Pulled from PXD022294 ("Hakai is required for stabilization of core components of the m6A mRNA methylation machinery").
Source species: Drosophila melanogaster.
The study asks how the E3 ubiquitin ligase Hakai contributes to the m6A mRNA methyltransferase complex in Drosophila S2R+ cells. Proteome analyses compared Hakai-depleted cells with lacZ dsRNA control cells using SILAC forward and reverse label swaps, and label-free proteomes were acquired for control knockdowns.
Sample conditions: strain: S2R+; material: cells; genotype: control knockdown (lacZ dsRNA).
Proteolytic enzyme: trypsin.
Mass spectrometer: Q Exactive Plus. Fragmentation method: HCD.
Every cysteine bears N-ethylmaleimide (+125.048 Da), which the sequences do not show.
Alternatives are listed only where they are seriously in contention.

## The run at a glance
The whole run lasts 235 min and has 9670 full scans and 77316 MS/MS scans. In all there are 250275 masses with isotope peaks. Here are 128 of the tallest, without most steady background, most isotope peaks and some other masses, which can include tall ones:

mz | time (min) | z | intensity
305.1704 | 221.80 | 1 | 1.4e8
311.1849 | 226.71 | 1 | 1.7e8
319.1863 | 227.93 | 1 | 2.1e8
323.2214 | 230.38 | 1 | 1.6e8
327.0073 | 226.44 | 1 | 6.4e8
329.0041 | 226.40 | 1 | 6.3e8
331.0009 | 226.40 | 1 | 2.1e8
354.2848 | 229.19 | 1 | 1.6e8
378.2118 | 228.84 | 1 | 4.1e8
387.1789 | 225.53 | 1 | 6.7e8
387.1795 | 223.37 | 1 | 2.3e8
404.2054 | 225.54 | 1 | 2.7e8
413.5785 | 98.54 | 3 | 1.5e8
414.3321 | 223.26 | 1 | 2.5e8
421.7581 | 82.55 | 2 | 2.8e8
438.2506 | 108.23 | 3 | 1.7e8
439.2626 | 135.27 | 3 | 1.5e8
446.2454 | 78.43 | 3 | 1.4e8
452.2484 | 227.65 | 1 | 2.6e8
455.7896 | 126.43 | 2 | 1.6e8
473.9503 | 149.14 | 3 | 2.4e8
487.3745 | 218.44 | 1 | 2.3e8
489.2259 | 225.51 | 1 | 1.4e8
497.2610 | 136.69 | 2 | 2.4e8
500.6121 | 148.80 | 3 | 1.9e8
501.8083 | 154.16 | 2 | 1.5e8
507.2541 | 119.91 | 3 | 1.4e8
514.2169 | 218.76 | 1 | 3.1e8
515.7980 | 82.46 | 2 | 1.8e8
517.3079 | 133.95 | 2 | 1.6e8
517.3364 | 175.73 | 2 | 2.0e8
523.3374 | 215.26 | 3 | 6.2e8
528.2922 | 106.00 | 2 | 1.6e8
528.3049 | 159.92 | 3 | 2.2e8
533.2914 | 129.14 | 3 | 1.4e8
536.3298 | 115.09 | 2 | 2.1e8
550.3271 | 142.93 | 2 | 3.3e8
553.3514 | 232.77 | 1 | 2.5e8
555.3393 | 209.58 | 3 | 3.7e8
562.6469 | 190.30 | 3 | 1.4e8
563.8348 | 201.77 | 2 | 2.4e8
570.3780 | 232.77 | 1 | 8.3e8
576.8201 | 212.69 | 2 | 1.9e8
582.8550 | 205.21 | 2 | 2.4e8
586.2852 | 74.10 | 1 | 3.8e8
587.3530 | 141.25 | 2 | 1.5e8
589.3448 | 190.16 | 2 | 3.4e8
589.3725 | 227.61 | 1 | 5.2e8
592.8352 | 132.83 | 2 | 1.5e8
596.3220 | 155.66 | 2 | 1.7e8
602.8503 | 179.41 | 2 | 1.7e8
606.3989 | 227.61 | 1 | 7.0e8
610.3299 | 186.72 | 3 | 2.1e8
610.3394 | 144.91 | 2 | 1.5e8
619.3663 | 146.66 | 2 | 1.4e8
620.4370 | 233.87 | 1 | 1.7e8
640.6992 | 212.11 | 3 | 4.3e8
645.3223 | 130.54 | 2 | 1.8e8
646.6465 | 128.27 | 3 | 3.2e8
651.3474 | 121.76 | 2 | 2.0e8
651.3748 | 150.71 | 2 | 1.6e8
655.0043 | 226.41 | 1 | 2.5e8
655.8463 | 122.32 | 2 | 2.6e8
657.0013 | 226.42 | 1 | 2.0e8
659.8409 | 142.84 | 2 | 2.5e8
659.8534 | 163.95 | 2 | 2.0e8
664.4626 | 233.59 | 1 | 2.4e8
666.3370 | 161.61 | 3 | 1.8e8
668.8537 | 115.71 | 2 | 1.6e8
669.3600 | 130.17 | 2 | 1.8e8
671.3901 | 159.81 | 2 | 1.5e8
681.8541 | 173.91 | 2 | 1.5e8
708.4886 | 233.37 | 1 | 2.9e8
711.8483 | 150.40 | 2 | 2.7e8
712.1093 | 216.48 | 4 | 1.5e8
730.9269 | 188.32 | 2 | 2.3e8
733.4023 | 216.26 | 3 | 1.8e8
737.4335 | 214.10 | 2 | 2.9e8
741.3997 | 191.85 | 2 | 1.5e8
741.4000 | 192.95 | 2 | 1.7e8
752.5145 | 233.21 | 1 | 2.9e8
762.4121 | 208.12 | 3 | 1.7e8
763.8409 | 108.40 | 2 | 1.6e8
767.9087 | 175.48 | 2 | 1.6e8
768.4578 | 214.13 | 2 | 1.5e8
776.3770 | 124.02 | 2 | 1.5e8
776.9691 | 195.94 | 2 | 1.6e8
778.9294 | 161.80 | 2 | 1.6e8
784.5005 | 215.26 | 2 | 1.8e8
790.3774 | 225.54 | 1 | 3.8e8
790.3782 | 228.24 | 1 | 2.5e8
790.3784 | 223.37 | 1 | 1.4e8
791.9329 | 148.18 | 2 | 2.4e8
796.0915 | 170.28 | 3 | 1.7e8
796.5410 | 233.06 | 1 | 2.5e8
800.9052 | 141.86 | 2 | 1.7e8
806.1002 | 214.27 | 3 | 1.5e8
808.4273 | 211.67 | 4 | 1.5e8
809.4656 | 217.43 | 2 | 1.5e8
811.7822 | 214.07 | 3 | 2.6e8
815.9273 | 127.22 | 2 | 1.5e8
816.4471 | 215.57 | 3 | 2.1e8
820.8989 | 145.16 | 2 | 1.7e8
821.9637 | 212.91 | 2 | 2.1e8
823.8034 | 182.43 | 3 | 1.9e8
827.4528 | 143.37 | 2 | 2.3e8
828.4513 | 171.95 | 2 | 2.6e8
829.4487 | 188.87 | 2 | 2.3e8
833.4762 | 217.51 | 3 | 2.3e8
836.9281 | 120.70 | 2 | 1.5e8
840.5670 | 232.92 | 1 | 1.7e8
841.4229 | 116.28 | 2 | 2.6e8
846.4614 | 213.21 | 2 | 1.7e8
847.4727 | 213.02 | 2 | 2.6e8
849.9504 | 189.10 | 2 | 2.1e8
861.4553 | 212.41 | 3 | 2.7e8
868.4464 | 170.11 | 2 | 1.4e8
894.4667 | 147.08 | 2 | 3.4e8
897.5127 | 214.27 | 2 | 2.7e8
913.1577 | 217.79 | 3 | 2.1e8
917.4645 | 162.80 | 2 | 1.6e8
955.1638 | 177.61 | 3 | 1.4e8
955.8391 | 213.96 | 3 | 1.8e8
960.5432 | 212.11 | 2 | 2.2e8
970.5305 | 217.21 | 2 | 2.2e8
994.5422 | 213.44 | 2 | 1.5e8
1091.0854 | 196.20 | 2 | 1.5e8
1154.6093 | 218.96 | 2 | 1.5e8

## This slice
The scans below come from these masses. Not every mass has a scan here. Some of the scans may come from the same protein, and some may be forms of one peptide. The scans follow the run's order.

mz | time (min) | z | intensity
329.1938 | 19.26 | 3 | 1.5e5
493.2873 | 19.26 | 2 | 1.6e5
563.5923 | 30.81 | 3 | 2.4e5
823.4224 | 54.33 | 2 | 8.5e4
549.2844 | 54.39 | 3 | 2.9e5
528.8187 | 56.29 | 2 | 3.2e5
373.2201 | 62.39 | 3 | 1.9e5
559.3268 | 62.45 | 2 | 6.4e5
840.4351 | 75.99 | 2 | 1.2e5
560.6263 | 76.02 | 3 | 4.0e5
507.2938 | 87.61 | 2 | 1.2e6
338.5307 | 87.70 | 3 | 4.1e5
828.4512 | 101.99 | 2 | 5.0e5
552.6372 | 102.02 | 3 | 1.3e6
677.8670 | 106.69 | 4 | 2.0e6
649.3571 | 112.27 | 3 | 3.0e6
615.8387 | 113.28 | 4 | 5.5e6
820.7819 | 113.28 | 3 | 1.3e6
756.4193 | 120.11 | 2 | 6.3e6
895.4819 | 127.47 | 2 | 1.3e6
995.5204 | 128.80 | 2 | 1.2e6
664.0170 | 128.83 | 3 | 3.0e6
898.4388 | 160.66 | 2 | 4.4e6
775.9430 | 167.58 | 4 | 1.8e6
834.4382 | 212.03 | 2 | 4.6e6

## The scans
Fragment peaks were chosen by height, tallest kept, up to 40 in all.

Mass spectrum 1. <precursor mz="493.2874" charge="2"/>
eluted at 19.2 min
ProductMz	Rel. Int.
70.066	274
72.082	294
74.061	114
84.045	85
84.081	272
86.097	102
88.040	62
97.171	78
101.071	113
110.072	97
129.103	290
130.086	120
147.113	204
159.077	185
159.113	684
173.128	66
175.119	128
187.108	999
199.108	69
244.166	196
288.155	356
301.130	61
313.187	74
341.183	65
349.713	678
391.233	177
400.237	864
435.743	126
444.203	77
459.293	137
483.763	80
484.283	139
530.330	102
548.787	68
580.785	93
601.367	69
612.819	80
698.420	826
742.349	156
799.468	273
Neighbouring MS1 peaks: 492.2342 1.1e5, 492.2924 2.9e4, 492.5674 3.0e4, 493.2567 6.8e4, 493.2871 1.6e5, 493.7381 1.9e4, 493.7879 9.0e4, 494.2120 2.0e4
Annotation: 147.113 = y1 +K | 459.293 = y4 +PSK | 530.330 = y5 +A | 601.367 = y6 +A | 698.420 = y7 +P | 349.713 = y7^2 | 799.468 = y8 +T | 400.237 = y8^2 | 187.108 = b2 +SV | 288.155 = b3 +T | 129.103 = y1-H2O | 130.086 = y1-NH3 | 391.233 = y8-H2O^2 | 159.113 = a2 | 484.283 = p-H2O^2 | 199.108 = internal TP | 313.187 = internal PSK | 341.183 = internal TPAA | 70.066 = Imm-P | 72.082 = Imm-V | 74.061 = Imm-T | 84.081 = Imm-K-NH3
Shortlist:
#1 SVTPAAPSKK (99%)
Source protein: Muscle-specific protein 300 kDa, isoform G (Msp300, M9MRJ4)

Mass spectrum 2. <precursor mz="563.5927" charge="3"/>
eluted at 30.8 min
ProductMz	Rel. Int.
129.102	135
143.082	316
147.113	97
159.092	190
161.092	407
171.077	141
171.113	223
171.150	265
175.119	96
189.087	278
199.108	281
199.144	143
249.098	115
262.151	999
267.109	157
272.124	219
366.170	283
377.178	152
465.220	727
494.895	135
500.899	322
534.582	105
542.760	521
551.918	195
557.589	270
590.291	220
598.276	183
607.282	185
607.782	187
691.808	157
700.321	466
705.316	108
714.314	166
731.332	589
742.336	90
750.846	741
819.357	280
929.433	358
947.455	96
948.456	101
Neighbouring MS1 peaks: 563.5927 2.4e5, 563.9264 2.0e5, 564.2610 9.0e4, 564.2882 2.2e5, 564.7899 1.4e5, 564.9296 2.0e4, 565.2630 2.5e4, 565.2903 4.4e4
Annotation: 175.119 = y1 +R | 262.151 = y2 +S | 377.178 = y3 +D | 590.291 = y5 +NV | 705.316 = y6 +D | 819.357 = y7 +N | 947.455 = y8 +K | 542.760 = y9^2 +H | 607.282 = y10^2 +E | 700.321 = y11^2 +W | 750.846 = y12^2 +T | 500.899 = y12^3 | 534.582 = y13^3 +T | 189.087 = b2 +ST | 714.314 = b12^2 | 598.276 = y10-H2O^2 | 691.808 = y11-NH3^2 | 742.336 = y12-NH3^2 | 171.077 = b2-H2O | 272.124 = b3-H2O | 161.092 = a2 | 557.589 = p-H2O^3 | 249.098 = internal EH-H2O | 267.109 = internal EH | 159.092 = Imm-W | 607.782 = y10^2 M+1 | 948.456 = y8 M+1
Shortlist:
#1 STTWEHKNDNVDSR (99%)
Source protein: Muscle-specific protein 300 kDa, isoform G (Msp300, M9MRJ4)

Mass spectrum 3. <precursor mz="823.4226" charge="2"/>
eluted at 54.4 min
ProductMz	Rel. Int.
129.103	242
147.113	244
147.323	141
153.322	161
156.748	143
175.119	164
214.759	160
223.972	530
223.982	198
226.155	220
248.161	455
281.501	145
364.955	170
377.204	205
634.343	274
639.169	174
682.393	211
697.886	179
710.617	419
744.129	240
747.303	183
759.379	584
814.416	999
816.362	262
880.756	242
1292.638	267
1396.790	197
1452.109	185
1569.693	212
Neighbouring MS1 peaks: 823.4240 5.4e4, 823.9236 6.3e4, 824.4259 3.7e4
Annotation: 147.113 = y1 +K | 248.161 = y2 +T | 377.204 = y3 +E | 634.343 = y6 +ASV | 1292.638 = y13 | 759.379 = y15^2 +PQ | 226.155 = b2 +KP | 129.103 = y1-H2O | 814.416 = p-H2O^2
Shortlist:
#1 KPQSADTNGIASVETK (90%)
Source protein: Muscle-specific protein 300 kDa, isoform G (Msp300, M9MRJ4)

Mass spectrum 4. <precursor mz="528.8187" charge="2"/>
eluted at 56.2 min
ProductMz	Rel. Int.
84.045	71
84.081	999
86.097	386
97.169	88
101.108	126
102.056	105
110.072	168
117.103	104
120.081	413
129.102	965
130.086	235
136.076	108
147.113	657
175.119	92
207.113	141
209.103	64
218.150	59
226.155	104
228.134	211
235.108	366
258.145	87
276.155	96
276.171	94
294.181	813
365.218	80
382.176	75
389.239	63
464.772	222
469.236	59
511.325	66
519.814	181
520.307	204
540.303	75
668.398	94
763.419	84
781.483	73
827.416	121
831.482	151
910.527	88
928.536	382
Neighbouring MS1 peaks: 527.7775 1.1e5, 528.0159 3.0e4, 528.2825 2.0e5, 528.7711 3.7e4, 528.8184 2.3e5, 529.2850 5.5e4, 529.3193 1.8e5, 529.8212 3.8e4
Annotation: 147.113 = y1 +K | 276.155 = y2 +E | 389.239 = y3 +I | 831.482 = y7 | 928.536 = y8 +P | 464.772 = y8^2 | 226.155 = b2 +KP | 668.398 = b6 | 781.483 = b7 +I | 910.527 = b8 +E | 129.102 = y1-H2O | 130.086 = y1-NH3 | 258.145 = y2-H2O | 101.108 = a1 | 519.814 = p-H2O^2 | 520.307 = p-NH3^2 | 540.303 = internal PTEIV | 84.045 = Imm-E-H2O | 84.081 = Imm-K-NH3 | 86.097 = Imm-L/I | 102.056 = Imm-E
Shortlist:
#1 KPTEIVIEK (99%)
Source protein: Muscle-specific protein 300 kDa, isoform G (Msp300, M9MRJ4)

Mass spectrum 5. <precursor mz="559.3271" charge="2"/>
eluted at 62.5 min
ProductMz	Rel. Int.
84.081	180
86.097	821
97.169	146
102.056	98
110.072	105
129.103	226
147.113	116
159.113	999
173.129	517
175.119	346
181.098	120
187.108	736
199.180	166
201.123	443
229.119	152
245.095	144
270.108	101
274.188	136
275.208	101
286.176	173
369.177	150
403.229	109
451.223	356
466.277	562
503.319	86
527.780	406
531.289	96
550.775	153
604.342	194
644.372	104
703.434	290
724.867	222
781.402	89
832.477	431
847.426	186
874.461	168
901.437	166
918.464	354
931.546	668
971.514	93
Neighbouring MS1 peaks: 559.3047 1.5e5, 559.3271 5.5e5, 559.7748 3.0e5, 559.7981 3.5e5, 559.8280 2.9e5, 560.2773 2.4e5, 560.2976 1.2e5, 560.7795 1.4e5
Annotation: 147.113 = y1 +K | 275.208 = y2 +K | 503.319 = y4 +VE | 703.434 = y6 +TV | 832.477 = y7 +E | 931.546 = y8 +V | 466.277 = y8^2 | 187.108 = b2 +SV | 286.176 = b3 +V | 129.103 = y1-H2O | 159.113 = a2 | 84.081 = Imm-K-NH3 | 102.056 = Imm-E
Shortlist:
#1 SVVETVVEKK (99%)
Source protein: Muscle-specific protein 300 kDa, isoform G (Msp300, M9MRJ4)
Probable co-eluting peptide: M[Oxidation]PTELQEVR/2 at m/z 559.78, with 175.119 = y1 | 245.095 = b2 | 274.188 = y2 | 403.229 = y3 | 531.289 = y4 | 644.372 = y5 | 874.461 = y7 | 971.514 = y8

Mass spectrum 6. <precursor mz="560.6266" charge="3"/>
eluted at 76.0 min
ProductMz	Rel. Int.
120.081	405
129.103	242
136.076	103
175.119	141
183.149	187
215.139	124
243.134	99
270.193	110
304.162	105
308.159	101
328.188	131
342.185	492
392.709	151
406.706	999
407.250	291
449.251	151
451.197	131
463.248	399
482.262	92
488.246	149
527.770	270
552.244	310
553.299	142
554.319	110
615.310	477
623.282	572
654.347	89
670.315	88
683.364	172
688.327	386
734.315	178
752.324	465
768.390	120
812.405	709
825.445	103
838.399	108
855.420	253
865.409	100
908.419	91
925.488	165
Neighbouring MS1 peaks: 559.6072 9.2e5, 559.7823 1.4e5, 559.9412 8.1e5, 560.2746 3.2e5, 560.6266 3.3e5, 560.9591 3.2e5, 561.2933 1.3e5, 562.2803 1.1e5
Annotation: 482.262 = y4 | 553.299 = y5 +A | 654.347 = y6 +T | 768.390 = y7 +N | 855.420 = y8 +S | 615.310 = b6 | 308.159 = b6^2 | 825.445 = b8 +PI | 129.103 = y1-H2O | 838.399 = y8-NH3 | 120.081 = Imm-F
Shortlist:
#1 KTEQAGPISNTAFTSK (90%)
Source protein: Muscle-specific protein 300 kDa, isoform G (Msp300, M9MRJ4)
Probable co-eluting peptide: LRHFEELEATM[Oxidation]ER/3 at m/z 559.61, with 175.119 = y1 | 270.193 = b2 | 304.162 = y2 | 407.250 = b3 | 451.197 = y3 | 552.244 = y4 | 554.319 = b4 | 623.282 = y5 | 683.364 = b5 | 752.324 = y6 | 812.405 = b6 | 865.409 = y7 | 925.488 = b7

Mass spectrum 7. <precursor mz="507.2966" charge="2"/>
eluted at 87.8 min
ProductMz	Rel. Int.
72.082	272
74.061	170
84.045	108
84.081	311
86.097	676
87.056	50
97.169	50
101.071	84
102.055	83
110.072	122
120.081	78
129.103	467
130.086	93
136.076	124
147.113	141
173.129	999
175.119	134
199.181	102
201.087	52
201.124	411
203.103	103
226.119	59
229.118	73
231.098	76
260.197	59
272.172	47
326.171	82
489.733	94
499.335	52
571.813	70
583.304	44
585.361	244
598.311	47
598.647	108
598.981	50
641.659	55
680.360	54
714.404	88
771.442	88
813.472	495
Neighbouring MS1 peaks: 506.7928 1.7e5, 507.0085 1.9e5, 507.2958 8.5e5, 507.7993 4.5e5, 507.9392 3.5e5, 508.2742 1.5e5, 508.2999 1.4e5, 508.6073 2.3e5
Annotation: 147.113 = y1 +K | 260.197 = y2 +I | 585.361 = y5 +PEV | 714.404 = y6 +E | 813.472 = y7 +V | 201.124 = b2 +TV | 129.103 = y1-H2O | 130.086 = y1-NH3 | 74.061 = a1 | 173.129 = a2 | 229.118 = internal VE | 326.171 = internal VEP | 72.082 = Imm-V | 84.045 = Imm-E-H2O | 84.081 = Imm-K-NH3 | 86.097 = Imm-L/I | 102.055 = Imm-E
Shortlist:
#1 TVVEPEVIK (90%)
Source protein: Muscle-specific protein 300 kDa, isoform G (Msp300, M9MRJ4)

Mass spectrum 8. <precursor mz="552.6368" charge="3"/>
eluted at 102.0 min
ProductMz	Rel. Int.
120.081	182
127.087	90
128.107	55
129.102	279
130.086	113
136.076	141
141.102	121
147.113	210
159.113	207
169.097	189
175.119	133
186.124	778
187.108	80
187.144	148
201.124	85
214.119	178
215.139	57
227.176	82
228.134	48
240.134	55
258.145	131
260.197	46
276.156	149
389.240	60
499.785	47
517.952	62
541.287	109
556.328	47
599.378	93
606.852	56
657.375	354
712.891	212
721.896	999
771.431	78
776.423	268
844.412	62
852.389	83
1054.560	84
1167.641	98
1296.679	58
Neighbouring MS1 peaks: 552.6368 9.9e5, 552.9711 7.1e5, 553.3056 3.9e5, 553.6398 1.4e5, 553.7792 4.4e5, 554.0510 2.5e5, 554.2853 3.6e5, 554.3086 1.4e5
Annotation: 147.113 = y1 +K | 276.156 = y2 +E | 389.240 = y3 +I | 599.378 = y5 +PL | 499.785 = y8^2 +RNE | 556.328 = y9^2 +I | 606.852 = y10^2 +T | 657.375 = y11^2 +T | 721.896 = y12^2 +E | 771.431 = y13^2 +V | 214.119 = b2 +NV | 129.102 = y1-H2O | 130.086 = y1-NH3 | 258.145 = y2-H2O | 712.891 = y12-H2O^2 | 186.124 = a2 | 187.144 = internal TI-CO | 215.139 = internal TI | 227.176 = internal LI
Shortlist:
#1 NVETTIRNEPLIEK (99%)
Source protein: Muscle-specific protein 300 kDa, isoform G (Msp300, M9MRJ4)

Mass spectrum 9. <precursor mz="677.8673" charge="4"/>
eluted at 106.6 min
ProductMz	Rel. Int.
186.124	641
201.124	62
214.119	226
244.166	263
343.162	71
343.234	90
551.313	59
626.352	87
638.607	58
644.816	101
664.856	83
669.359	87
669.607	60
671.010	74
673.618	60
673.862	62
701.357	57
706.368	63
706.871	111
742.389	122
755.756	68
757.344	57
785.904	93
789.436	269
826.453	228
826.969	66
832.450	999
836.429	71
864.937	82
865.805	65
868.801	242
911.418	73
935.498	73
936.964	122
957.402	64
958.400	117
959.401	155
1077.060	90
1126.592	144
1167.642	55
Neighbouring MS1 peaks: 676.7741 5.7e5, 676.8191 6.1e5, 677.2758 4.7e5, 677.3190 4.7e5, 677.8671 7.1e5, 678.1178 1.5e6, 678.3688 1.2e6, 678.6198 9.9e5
Annotation: 244.166 = y2 +PK | 343.234 = y3 +V | 626.352 = y6 +PAD | 664.856 = y12^2 | 551.313 = y15^3 +PLI | 755.756 = y20^3 | 789.436 = y21^3 +T | 832.450 = y22^3 +E | 214.119 = b2 +NV | 343.162 = b3 +E | 186.124 = a2 | 673.618 = p-NH3^4
Shortlist:
#1 NVETTIRNEPLIEKETSKPADVPK (90%)
Source protein: Muscle-specific protein 300 kDa, isoform G (Msp300, M9MRJ4)

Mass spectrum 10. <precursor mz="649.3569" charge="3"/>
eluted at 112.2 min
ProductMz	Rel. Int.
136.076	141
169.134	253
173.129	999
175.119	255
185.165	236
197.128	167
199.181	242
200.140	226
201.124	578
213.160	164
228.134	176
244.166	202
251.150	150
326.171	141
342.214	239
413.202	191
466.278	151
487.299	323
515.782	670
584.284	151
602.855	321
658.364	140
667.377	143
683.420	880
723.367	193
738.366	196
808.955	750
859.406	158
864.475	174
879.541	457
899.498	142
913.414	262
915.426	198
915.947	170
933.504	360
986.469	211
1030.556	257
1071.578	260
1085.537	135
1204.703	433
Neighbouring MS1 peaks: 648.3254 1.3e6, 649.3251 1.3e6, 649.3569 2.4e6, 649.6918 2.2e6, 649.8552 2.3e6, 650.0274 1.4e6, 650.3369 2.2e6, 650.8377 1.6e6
Annotation: 175.119 = y1 +R | 487.299 = y4 +PSK | 683.420 = y6 +PV | 342.214 = y6^2 | 879.541 = y8 +PV | 1204.703 = y11 +PVE | 602.855 = y11^2 | 667.377 = y12^2 +E | 808.955 = y15^2 +PSV | 201.124 = b2 +TV | 864.475 = y16-H2O^2 | 173.129 = a2 | 169.134 = internal PV-CO | 197.128 = internal PV | 326.171 = internal VEP | 413.202 = internal VEPS
Shortlist:
#1 TVEPSVEPVEPVPVPSKR (90%)
Source protein: Muscle-specific protein 300 kDa, isoform G (Msp300, M9MRJ4)
Probable co-eluting peptide: LHADFQSNPPIAGSYTPK/3 at m/z 648.33, with 244.166 = y2 | 251.150 = b2 | 584.284 = b5 | 723.367 = y7 | 913.414 = b8 | 933.504 = y9 | 1030.556 = y10

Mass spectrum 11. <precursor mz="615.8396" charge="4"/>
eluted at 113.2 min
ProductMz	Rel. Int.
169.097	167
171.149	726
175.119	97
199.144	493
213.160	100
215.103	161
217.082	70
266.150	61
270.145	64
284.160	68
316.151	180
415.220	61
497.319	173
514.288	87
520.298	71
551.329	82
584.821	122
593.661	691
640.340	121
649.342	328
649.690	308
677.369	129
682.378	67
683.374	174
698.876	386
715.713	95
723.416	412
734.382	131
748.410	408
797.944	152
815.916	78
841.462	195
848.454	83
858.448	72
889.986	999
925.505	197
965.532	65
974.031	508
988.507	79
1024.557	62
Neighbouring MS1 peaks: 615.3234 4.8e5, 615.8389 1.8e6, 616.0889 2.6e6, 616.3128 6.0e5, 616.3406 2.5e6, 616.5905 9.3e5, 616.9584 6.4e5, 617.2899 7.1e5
Annotation: 175.119 = y1 +R | 497.319 = y4 +PKP | 723.416 = y6 +PE | 520.298 = y9^2 +TSK | 584.821 = y10^2 +E | 649.342 = y11^2 +E | 698.876 = y12^2 +V | 748.410 = y13^2 +V | 797.944 = y14^2 +V | 841.462 = y15^2 +S | 889.986 = y16^2 +P | 593.661 = y16^3 | 925.505 = y17^2 +A | 974.031 = y18^2 +P | 649.690 = y18^3 | 1024.557 = y19^2 +T | 683.374 = y19^3 | 199.144 = b2 +VV | 514.288 = b5 +VDT | 682.378 = b7 +PA | 965.532 = b10 +PSV | 640.340 = y11-H2O^2 | 848.454 = b9-H2O | 171.149 = a2 | 169.097 = internal PA | 215.103 = internal VD | 217.082 = internal DT | 266.150 = internal PAP | 270.145 = internal TPA | 284.160 = internal PSV | 316.151 = internal VDT | 415.220 = internal VVDT
Shortlist:
#1 VVVDTPAPSVVVEETSKPEPKPR (99%)
Source protein: Muscle-specific protein 300 kDa, isoform G (Msp300, M9MRJ4)

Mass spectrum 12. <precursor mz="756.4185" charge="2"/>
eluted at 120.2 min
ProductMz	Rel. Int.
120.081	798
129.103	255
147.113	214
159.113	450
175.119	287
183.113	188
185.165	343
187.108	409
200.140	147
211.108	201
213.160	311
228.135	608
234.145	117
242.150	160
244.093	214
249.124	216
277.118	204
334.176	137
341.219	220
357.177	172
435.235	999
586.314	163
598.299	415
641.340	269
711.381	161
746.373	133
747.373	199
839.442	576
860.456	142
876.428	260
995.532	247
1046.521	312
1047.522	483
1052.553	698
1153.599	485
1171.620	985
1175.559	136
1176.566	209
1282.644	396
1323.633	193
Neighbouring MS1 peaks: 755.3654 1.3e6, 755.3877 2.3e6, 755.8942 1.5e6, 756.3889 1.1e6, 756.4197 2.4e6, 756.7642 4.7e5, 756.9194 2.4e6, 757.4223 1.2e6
Annotation: 147.113 = y1 +K | 876.428 = y8 | 1171.620 = y11 +PVV | 586.314 = y11^2 | 213.160 = b2 +VL | 341.219 = b3 +Q | 129.103 = y1-H2O | 200.140 = y2-H2O | 1282.644 = y12-NH3 | 641.340 = y12-H2O^2 | 185.165 = a2
Shortlist:
#1 VLQPVVTEDAELAK (90%)
Source protein: Muscle-specific protein 300 kDa, isoform G (Msp300, M9MRJ4)
Probable co-eluting peptide: LNETGGVQLYPYR/2 at m/z 755.39, with 175.119 = y1 | 228.135 = b2 | 357.177 = b3 | 435.235 = y3 | 598.299 = y4 | 711.381 = y5 | 839.442 = y6 | 995.532 = y8 | 1052.553 = y9 | 1153.599 = y10

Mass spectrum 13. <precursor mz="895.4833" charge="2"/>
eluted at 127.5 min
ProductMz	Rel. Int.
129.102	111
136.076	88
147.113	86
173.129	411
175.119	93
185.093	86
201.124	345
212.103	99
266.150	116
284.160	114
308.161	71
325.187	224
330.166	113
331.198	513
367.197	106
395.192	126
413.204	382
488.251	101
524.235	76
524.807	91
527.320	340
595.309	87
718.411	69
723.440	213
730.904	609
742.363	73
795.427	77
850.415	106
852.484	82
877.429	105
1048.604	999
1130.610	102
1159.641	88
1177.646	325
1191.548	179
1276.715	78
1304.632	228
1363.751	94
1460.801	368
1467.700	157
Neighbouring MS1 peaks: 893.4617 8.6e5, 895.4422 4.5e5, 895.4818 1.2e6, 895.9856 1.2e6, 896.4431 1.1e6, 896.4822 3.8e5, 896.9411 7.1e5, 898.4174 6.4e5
Against scan 10, the neutral mass is about 156.10 Da lighter. The peaks in common include that scan's b2. Moved by the same mass, divided by the ion's charge: that scan's y4 to 331.198 (y3 here), y6 to 527.320 (y5 here), y8 to 723.440 (y7 here), y11 to 1048.604 (y10 here), y11^2 to 524.807 (y10^2 here).
Annotation: 147.113 = y1 +K | 331.198 = y3 +PS | 527.320 = y5 +PV | 723.440 = y7 +PV | 852.484 = y8 +E | 1048.604 = y10 +PV | 524.807 = y10^2 | 1177.646 = y11 +E | 1276.715 = y12 +V | 1363.751 = y13 +S | 1460.801 = y14 +P | 730.904 = y14^2 | 795.427 = y15^2 +E | 201.124 = b2 +TV | 330.166 = b3 +E | 742.363 = b7 | 129.102 = y1-H2O | 1159.641 = y11-H2O | 595.309 = b6-H2O | 173.129 = a2 | 185.093 = internal PS | 266.150 = internal PSV-H2O | 284.160 = internal PSV | 413.204 = internal VEPS
Shortlist:
#1 TVEPSVEPVEPVPVPSK (99%)
Source protein: Muscle-specific protein 300 kDa, isoform G (Msp300, M9MRJ4)
Probable co-eluting peptide: NPLYIDNSDEAASAALK/2 at m/z 896.44, with 212.103 = b2 | 325.187 = b3 | 488.251 = b4 | 1191.548 = y12 | 1304.632 = y13 | 1467.700 = y14

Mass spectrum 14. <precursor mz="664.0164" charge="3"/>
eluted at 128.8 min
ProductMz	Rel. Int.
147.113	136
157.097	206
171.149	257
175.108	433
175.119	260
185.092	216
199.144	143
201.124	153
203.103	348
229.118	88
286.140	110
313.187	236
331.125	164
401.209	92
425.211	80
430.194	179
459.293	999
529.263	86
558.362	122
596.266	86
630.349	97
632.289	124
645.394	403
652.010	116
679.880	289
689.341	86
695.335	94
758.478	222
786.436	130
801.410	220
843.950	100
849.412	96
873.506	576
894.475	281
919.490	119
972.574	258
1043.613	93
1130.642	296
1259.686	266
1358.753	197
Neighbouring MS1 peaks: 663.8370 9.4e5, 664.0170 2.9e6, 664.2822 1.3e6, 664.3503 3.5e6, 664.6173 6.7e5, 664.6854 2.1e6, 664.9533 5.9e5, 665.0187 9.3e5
Annotation: 147.113 = y1 +K | 459.293 = y4 +PSK | 558.362 = y5 +V | 645.394 = y6 +S | 758.478 = y7 +I | 873.506 = y8 +D | 972.574 = y9 +V | 1043.613 = y10 +A | 1130.642 = y11 +S | 1259.686 = y12 +E | 630.349 = y12^2 | 1358.753 = y13 +V | 679.880 = y13^2 | 786.436 = y15^2 +NV | 843.950 = y16^2 +D | 894.475 = y17^2 +T | 203.103 = b2 +TT | 632.289 = b6 | 185.092 = b2-H2O | 286.140 = b3-H2O | 175.108 = a2 | 171.149 = internal VV-CO | 199.144 = internal VV | 201.124 = internal IS | 229.118 = internal VE | 313.187 = internal NVV | 331.125 = internal TDN | 430.194 = internal TDNV
Shortlist:
#1 TTTDNVVESAVDISVPSKK (99%)
Source protein: Muscle-specific protein 300 kDa, isoform G (Msp300, M9MRJ4)

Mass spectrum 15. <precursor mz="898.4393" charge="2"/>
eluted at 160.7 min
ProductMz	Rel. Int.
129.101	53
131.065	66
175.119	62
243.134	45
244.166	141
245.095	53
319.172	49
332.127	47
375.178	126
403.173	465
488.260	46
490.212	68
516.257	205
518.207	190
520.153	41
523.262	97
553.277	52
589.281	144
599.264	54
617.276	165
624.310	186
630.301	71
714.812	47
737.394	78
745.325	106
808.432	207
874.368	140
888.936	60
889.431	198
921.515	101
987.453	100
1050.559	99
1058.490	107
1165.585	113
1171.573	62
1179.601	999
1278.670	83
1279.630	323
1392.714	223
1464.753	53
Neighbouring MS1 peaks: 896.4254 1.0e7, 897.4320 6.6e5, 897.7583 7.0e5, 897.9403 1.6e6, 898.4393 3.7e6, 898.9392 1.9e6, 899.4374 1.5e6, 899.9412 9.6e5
Annotation: 175.119 = y1 +R | 1179.601 = y11 | 1278.670 = y12 +V | 1464.753 = y13 +W | 332.127 = b3 +SPM[Oxidation] | 518.207 = b4 +W | 617.276 = b5 +V | 553.277 = b5-CH4SO | 599.264 = b5-H2O | 490.212 = a4 | 589.281 = a5 | 889.431 = p-H2O^2
Shortlist:
#1 SPM[Oxidation]WVPGSTSYAEVLR (90%)
Source protein: Muscle-specific protein 300 kDa, isoform G (Msp300, M9MRJ4)

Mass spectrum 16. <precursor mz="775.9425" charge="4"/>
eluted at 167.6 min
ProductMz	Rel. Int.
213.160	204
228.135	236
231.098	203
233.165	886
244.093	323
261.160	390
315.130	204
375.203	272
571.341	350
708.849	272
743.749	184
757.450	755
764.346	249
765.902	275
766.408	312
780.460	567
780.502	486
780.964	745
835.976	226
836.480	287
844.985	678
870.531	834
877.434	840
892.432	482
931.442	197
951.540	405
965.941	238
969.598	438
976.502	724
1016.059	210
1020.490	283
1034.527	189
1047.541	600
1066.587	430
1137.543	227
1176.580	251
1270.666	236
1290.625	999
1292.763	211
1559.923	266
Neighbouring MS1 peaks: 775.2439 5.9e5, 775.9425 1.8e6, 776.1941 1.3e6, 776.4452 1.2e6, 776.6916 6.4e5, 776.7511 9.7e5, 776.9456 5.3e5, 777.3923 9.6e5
Annotation: 780.502 = y7 | 1292.763 = y12 | 1559.923 = y15 +PAV | 780.460 = y15^2 | 844.985 = y16^2 +E | 951.540 = y18^2 +NV | 1016.059 = y19^2 +E | 1066.587 = y20^2 +T | 571.341 = b5 | 757.450 = b7 +SV | 870.531 = b8 +I | 969.598 = b9 +V | 835.976 = y16-H2O^2 | 836.480 = y16-NH3^2 | 780.964 = y15^2 M+1
Shortlist:
#1 KIVETSVIVTENVEPAVQLEAAPPLPTKK (90%)
Source protein: Muscle-specific protein 300 kDa, isoform G (Msp300, M9MRJ4)

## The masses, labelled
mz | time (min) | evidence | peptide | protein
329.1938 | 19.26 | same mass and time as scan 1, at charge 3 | SVTPAAPSKK | Msp300
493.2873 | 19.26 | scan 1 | SVTPAAPSKK | Msp300
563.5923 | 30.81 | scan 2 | STTWEHKNDNVDSR | Msp300
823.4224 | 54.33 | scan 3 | KPQSADTNGIASVETK | Msp300
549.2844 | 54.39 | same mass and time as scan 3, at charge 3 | KPQSADTNGIASVETK | Msp300
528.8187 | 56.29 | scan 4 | KPTEIVIEK | Msp300
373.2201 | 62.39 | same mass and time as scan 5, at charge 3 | SVVETVVEKK | Msp300
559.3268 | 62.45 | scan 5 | SVVETVVEKK | Msp300
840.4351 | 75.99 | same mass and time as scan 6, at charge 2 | KTEQAGPISNTAFTSK | Msp300
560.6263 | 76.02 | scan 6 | KTEQAGPISNTAFTSK | Msp300
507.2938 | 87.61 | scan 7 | TVVEPEVIK | Msp300
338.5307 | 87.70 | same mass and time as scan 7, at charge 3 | TVVEPEVIK | Msp300
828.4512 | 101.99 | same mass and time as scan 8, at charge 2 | NVETTIRNEPLIEK | Msp300
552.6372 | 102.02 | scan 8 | NVETTIRNEPLIEK | Msp300
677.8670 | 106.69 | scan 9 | NVETTIRNEPLIEKETSKPADVPK | Msp300
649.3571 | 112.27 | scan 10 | TVEPSVEPVEPVPVPSKR | Msp300
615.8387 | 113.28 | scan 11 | VVVDTPAPSVVVEETSKPEPKPR | Msp300
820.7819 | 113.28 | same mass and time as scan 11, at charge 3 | VVVDTPAPSVVVEETSKPEPKPR | Msp300
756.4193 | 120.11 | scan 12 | VLQPVVTEDAELAK | Msp300
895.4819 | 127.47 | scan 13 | TVEPSVEPVEPVPVPSK | Msp300
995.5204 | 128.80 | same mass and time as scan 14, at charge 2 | TTTDNVVESAVDISVPSKK | Msp300
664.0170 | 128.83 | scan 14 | TTTDNVVESAVDISVPSKK | Msp300
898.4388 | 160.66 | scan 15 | SPM[Oxidation]WVPGSTSYAEVLR | Msp300
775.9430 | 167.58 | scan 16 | KIVETSVIVTENVEPAVQLEAAPPLPTKK | Msp300
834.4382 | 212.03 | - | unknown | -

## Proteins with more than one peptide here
- Scans 1, 2, 3, 4, 5, 6, 7, 8, 9, 10, 11, 12, 13, 14, 15 and 16: 16 peptides of Muscle-specific protein 300 kDa, isoform G (Msp300, M9MRJ4). These scans cover residues 619-634, 1092-1107, 1118-1131, 1162-1200, 1208-1226, 1250-1267, 1308-1331, 1339-1372, 1379-1396 and 1431-1459 of its 13540 residues.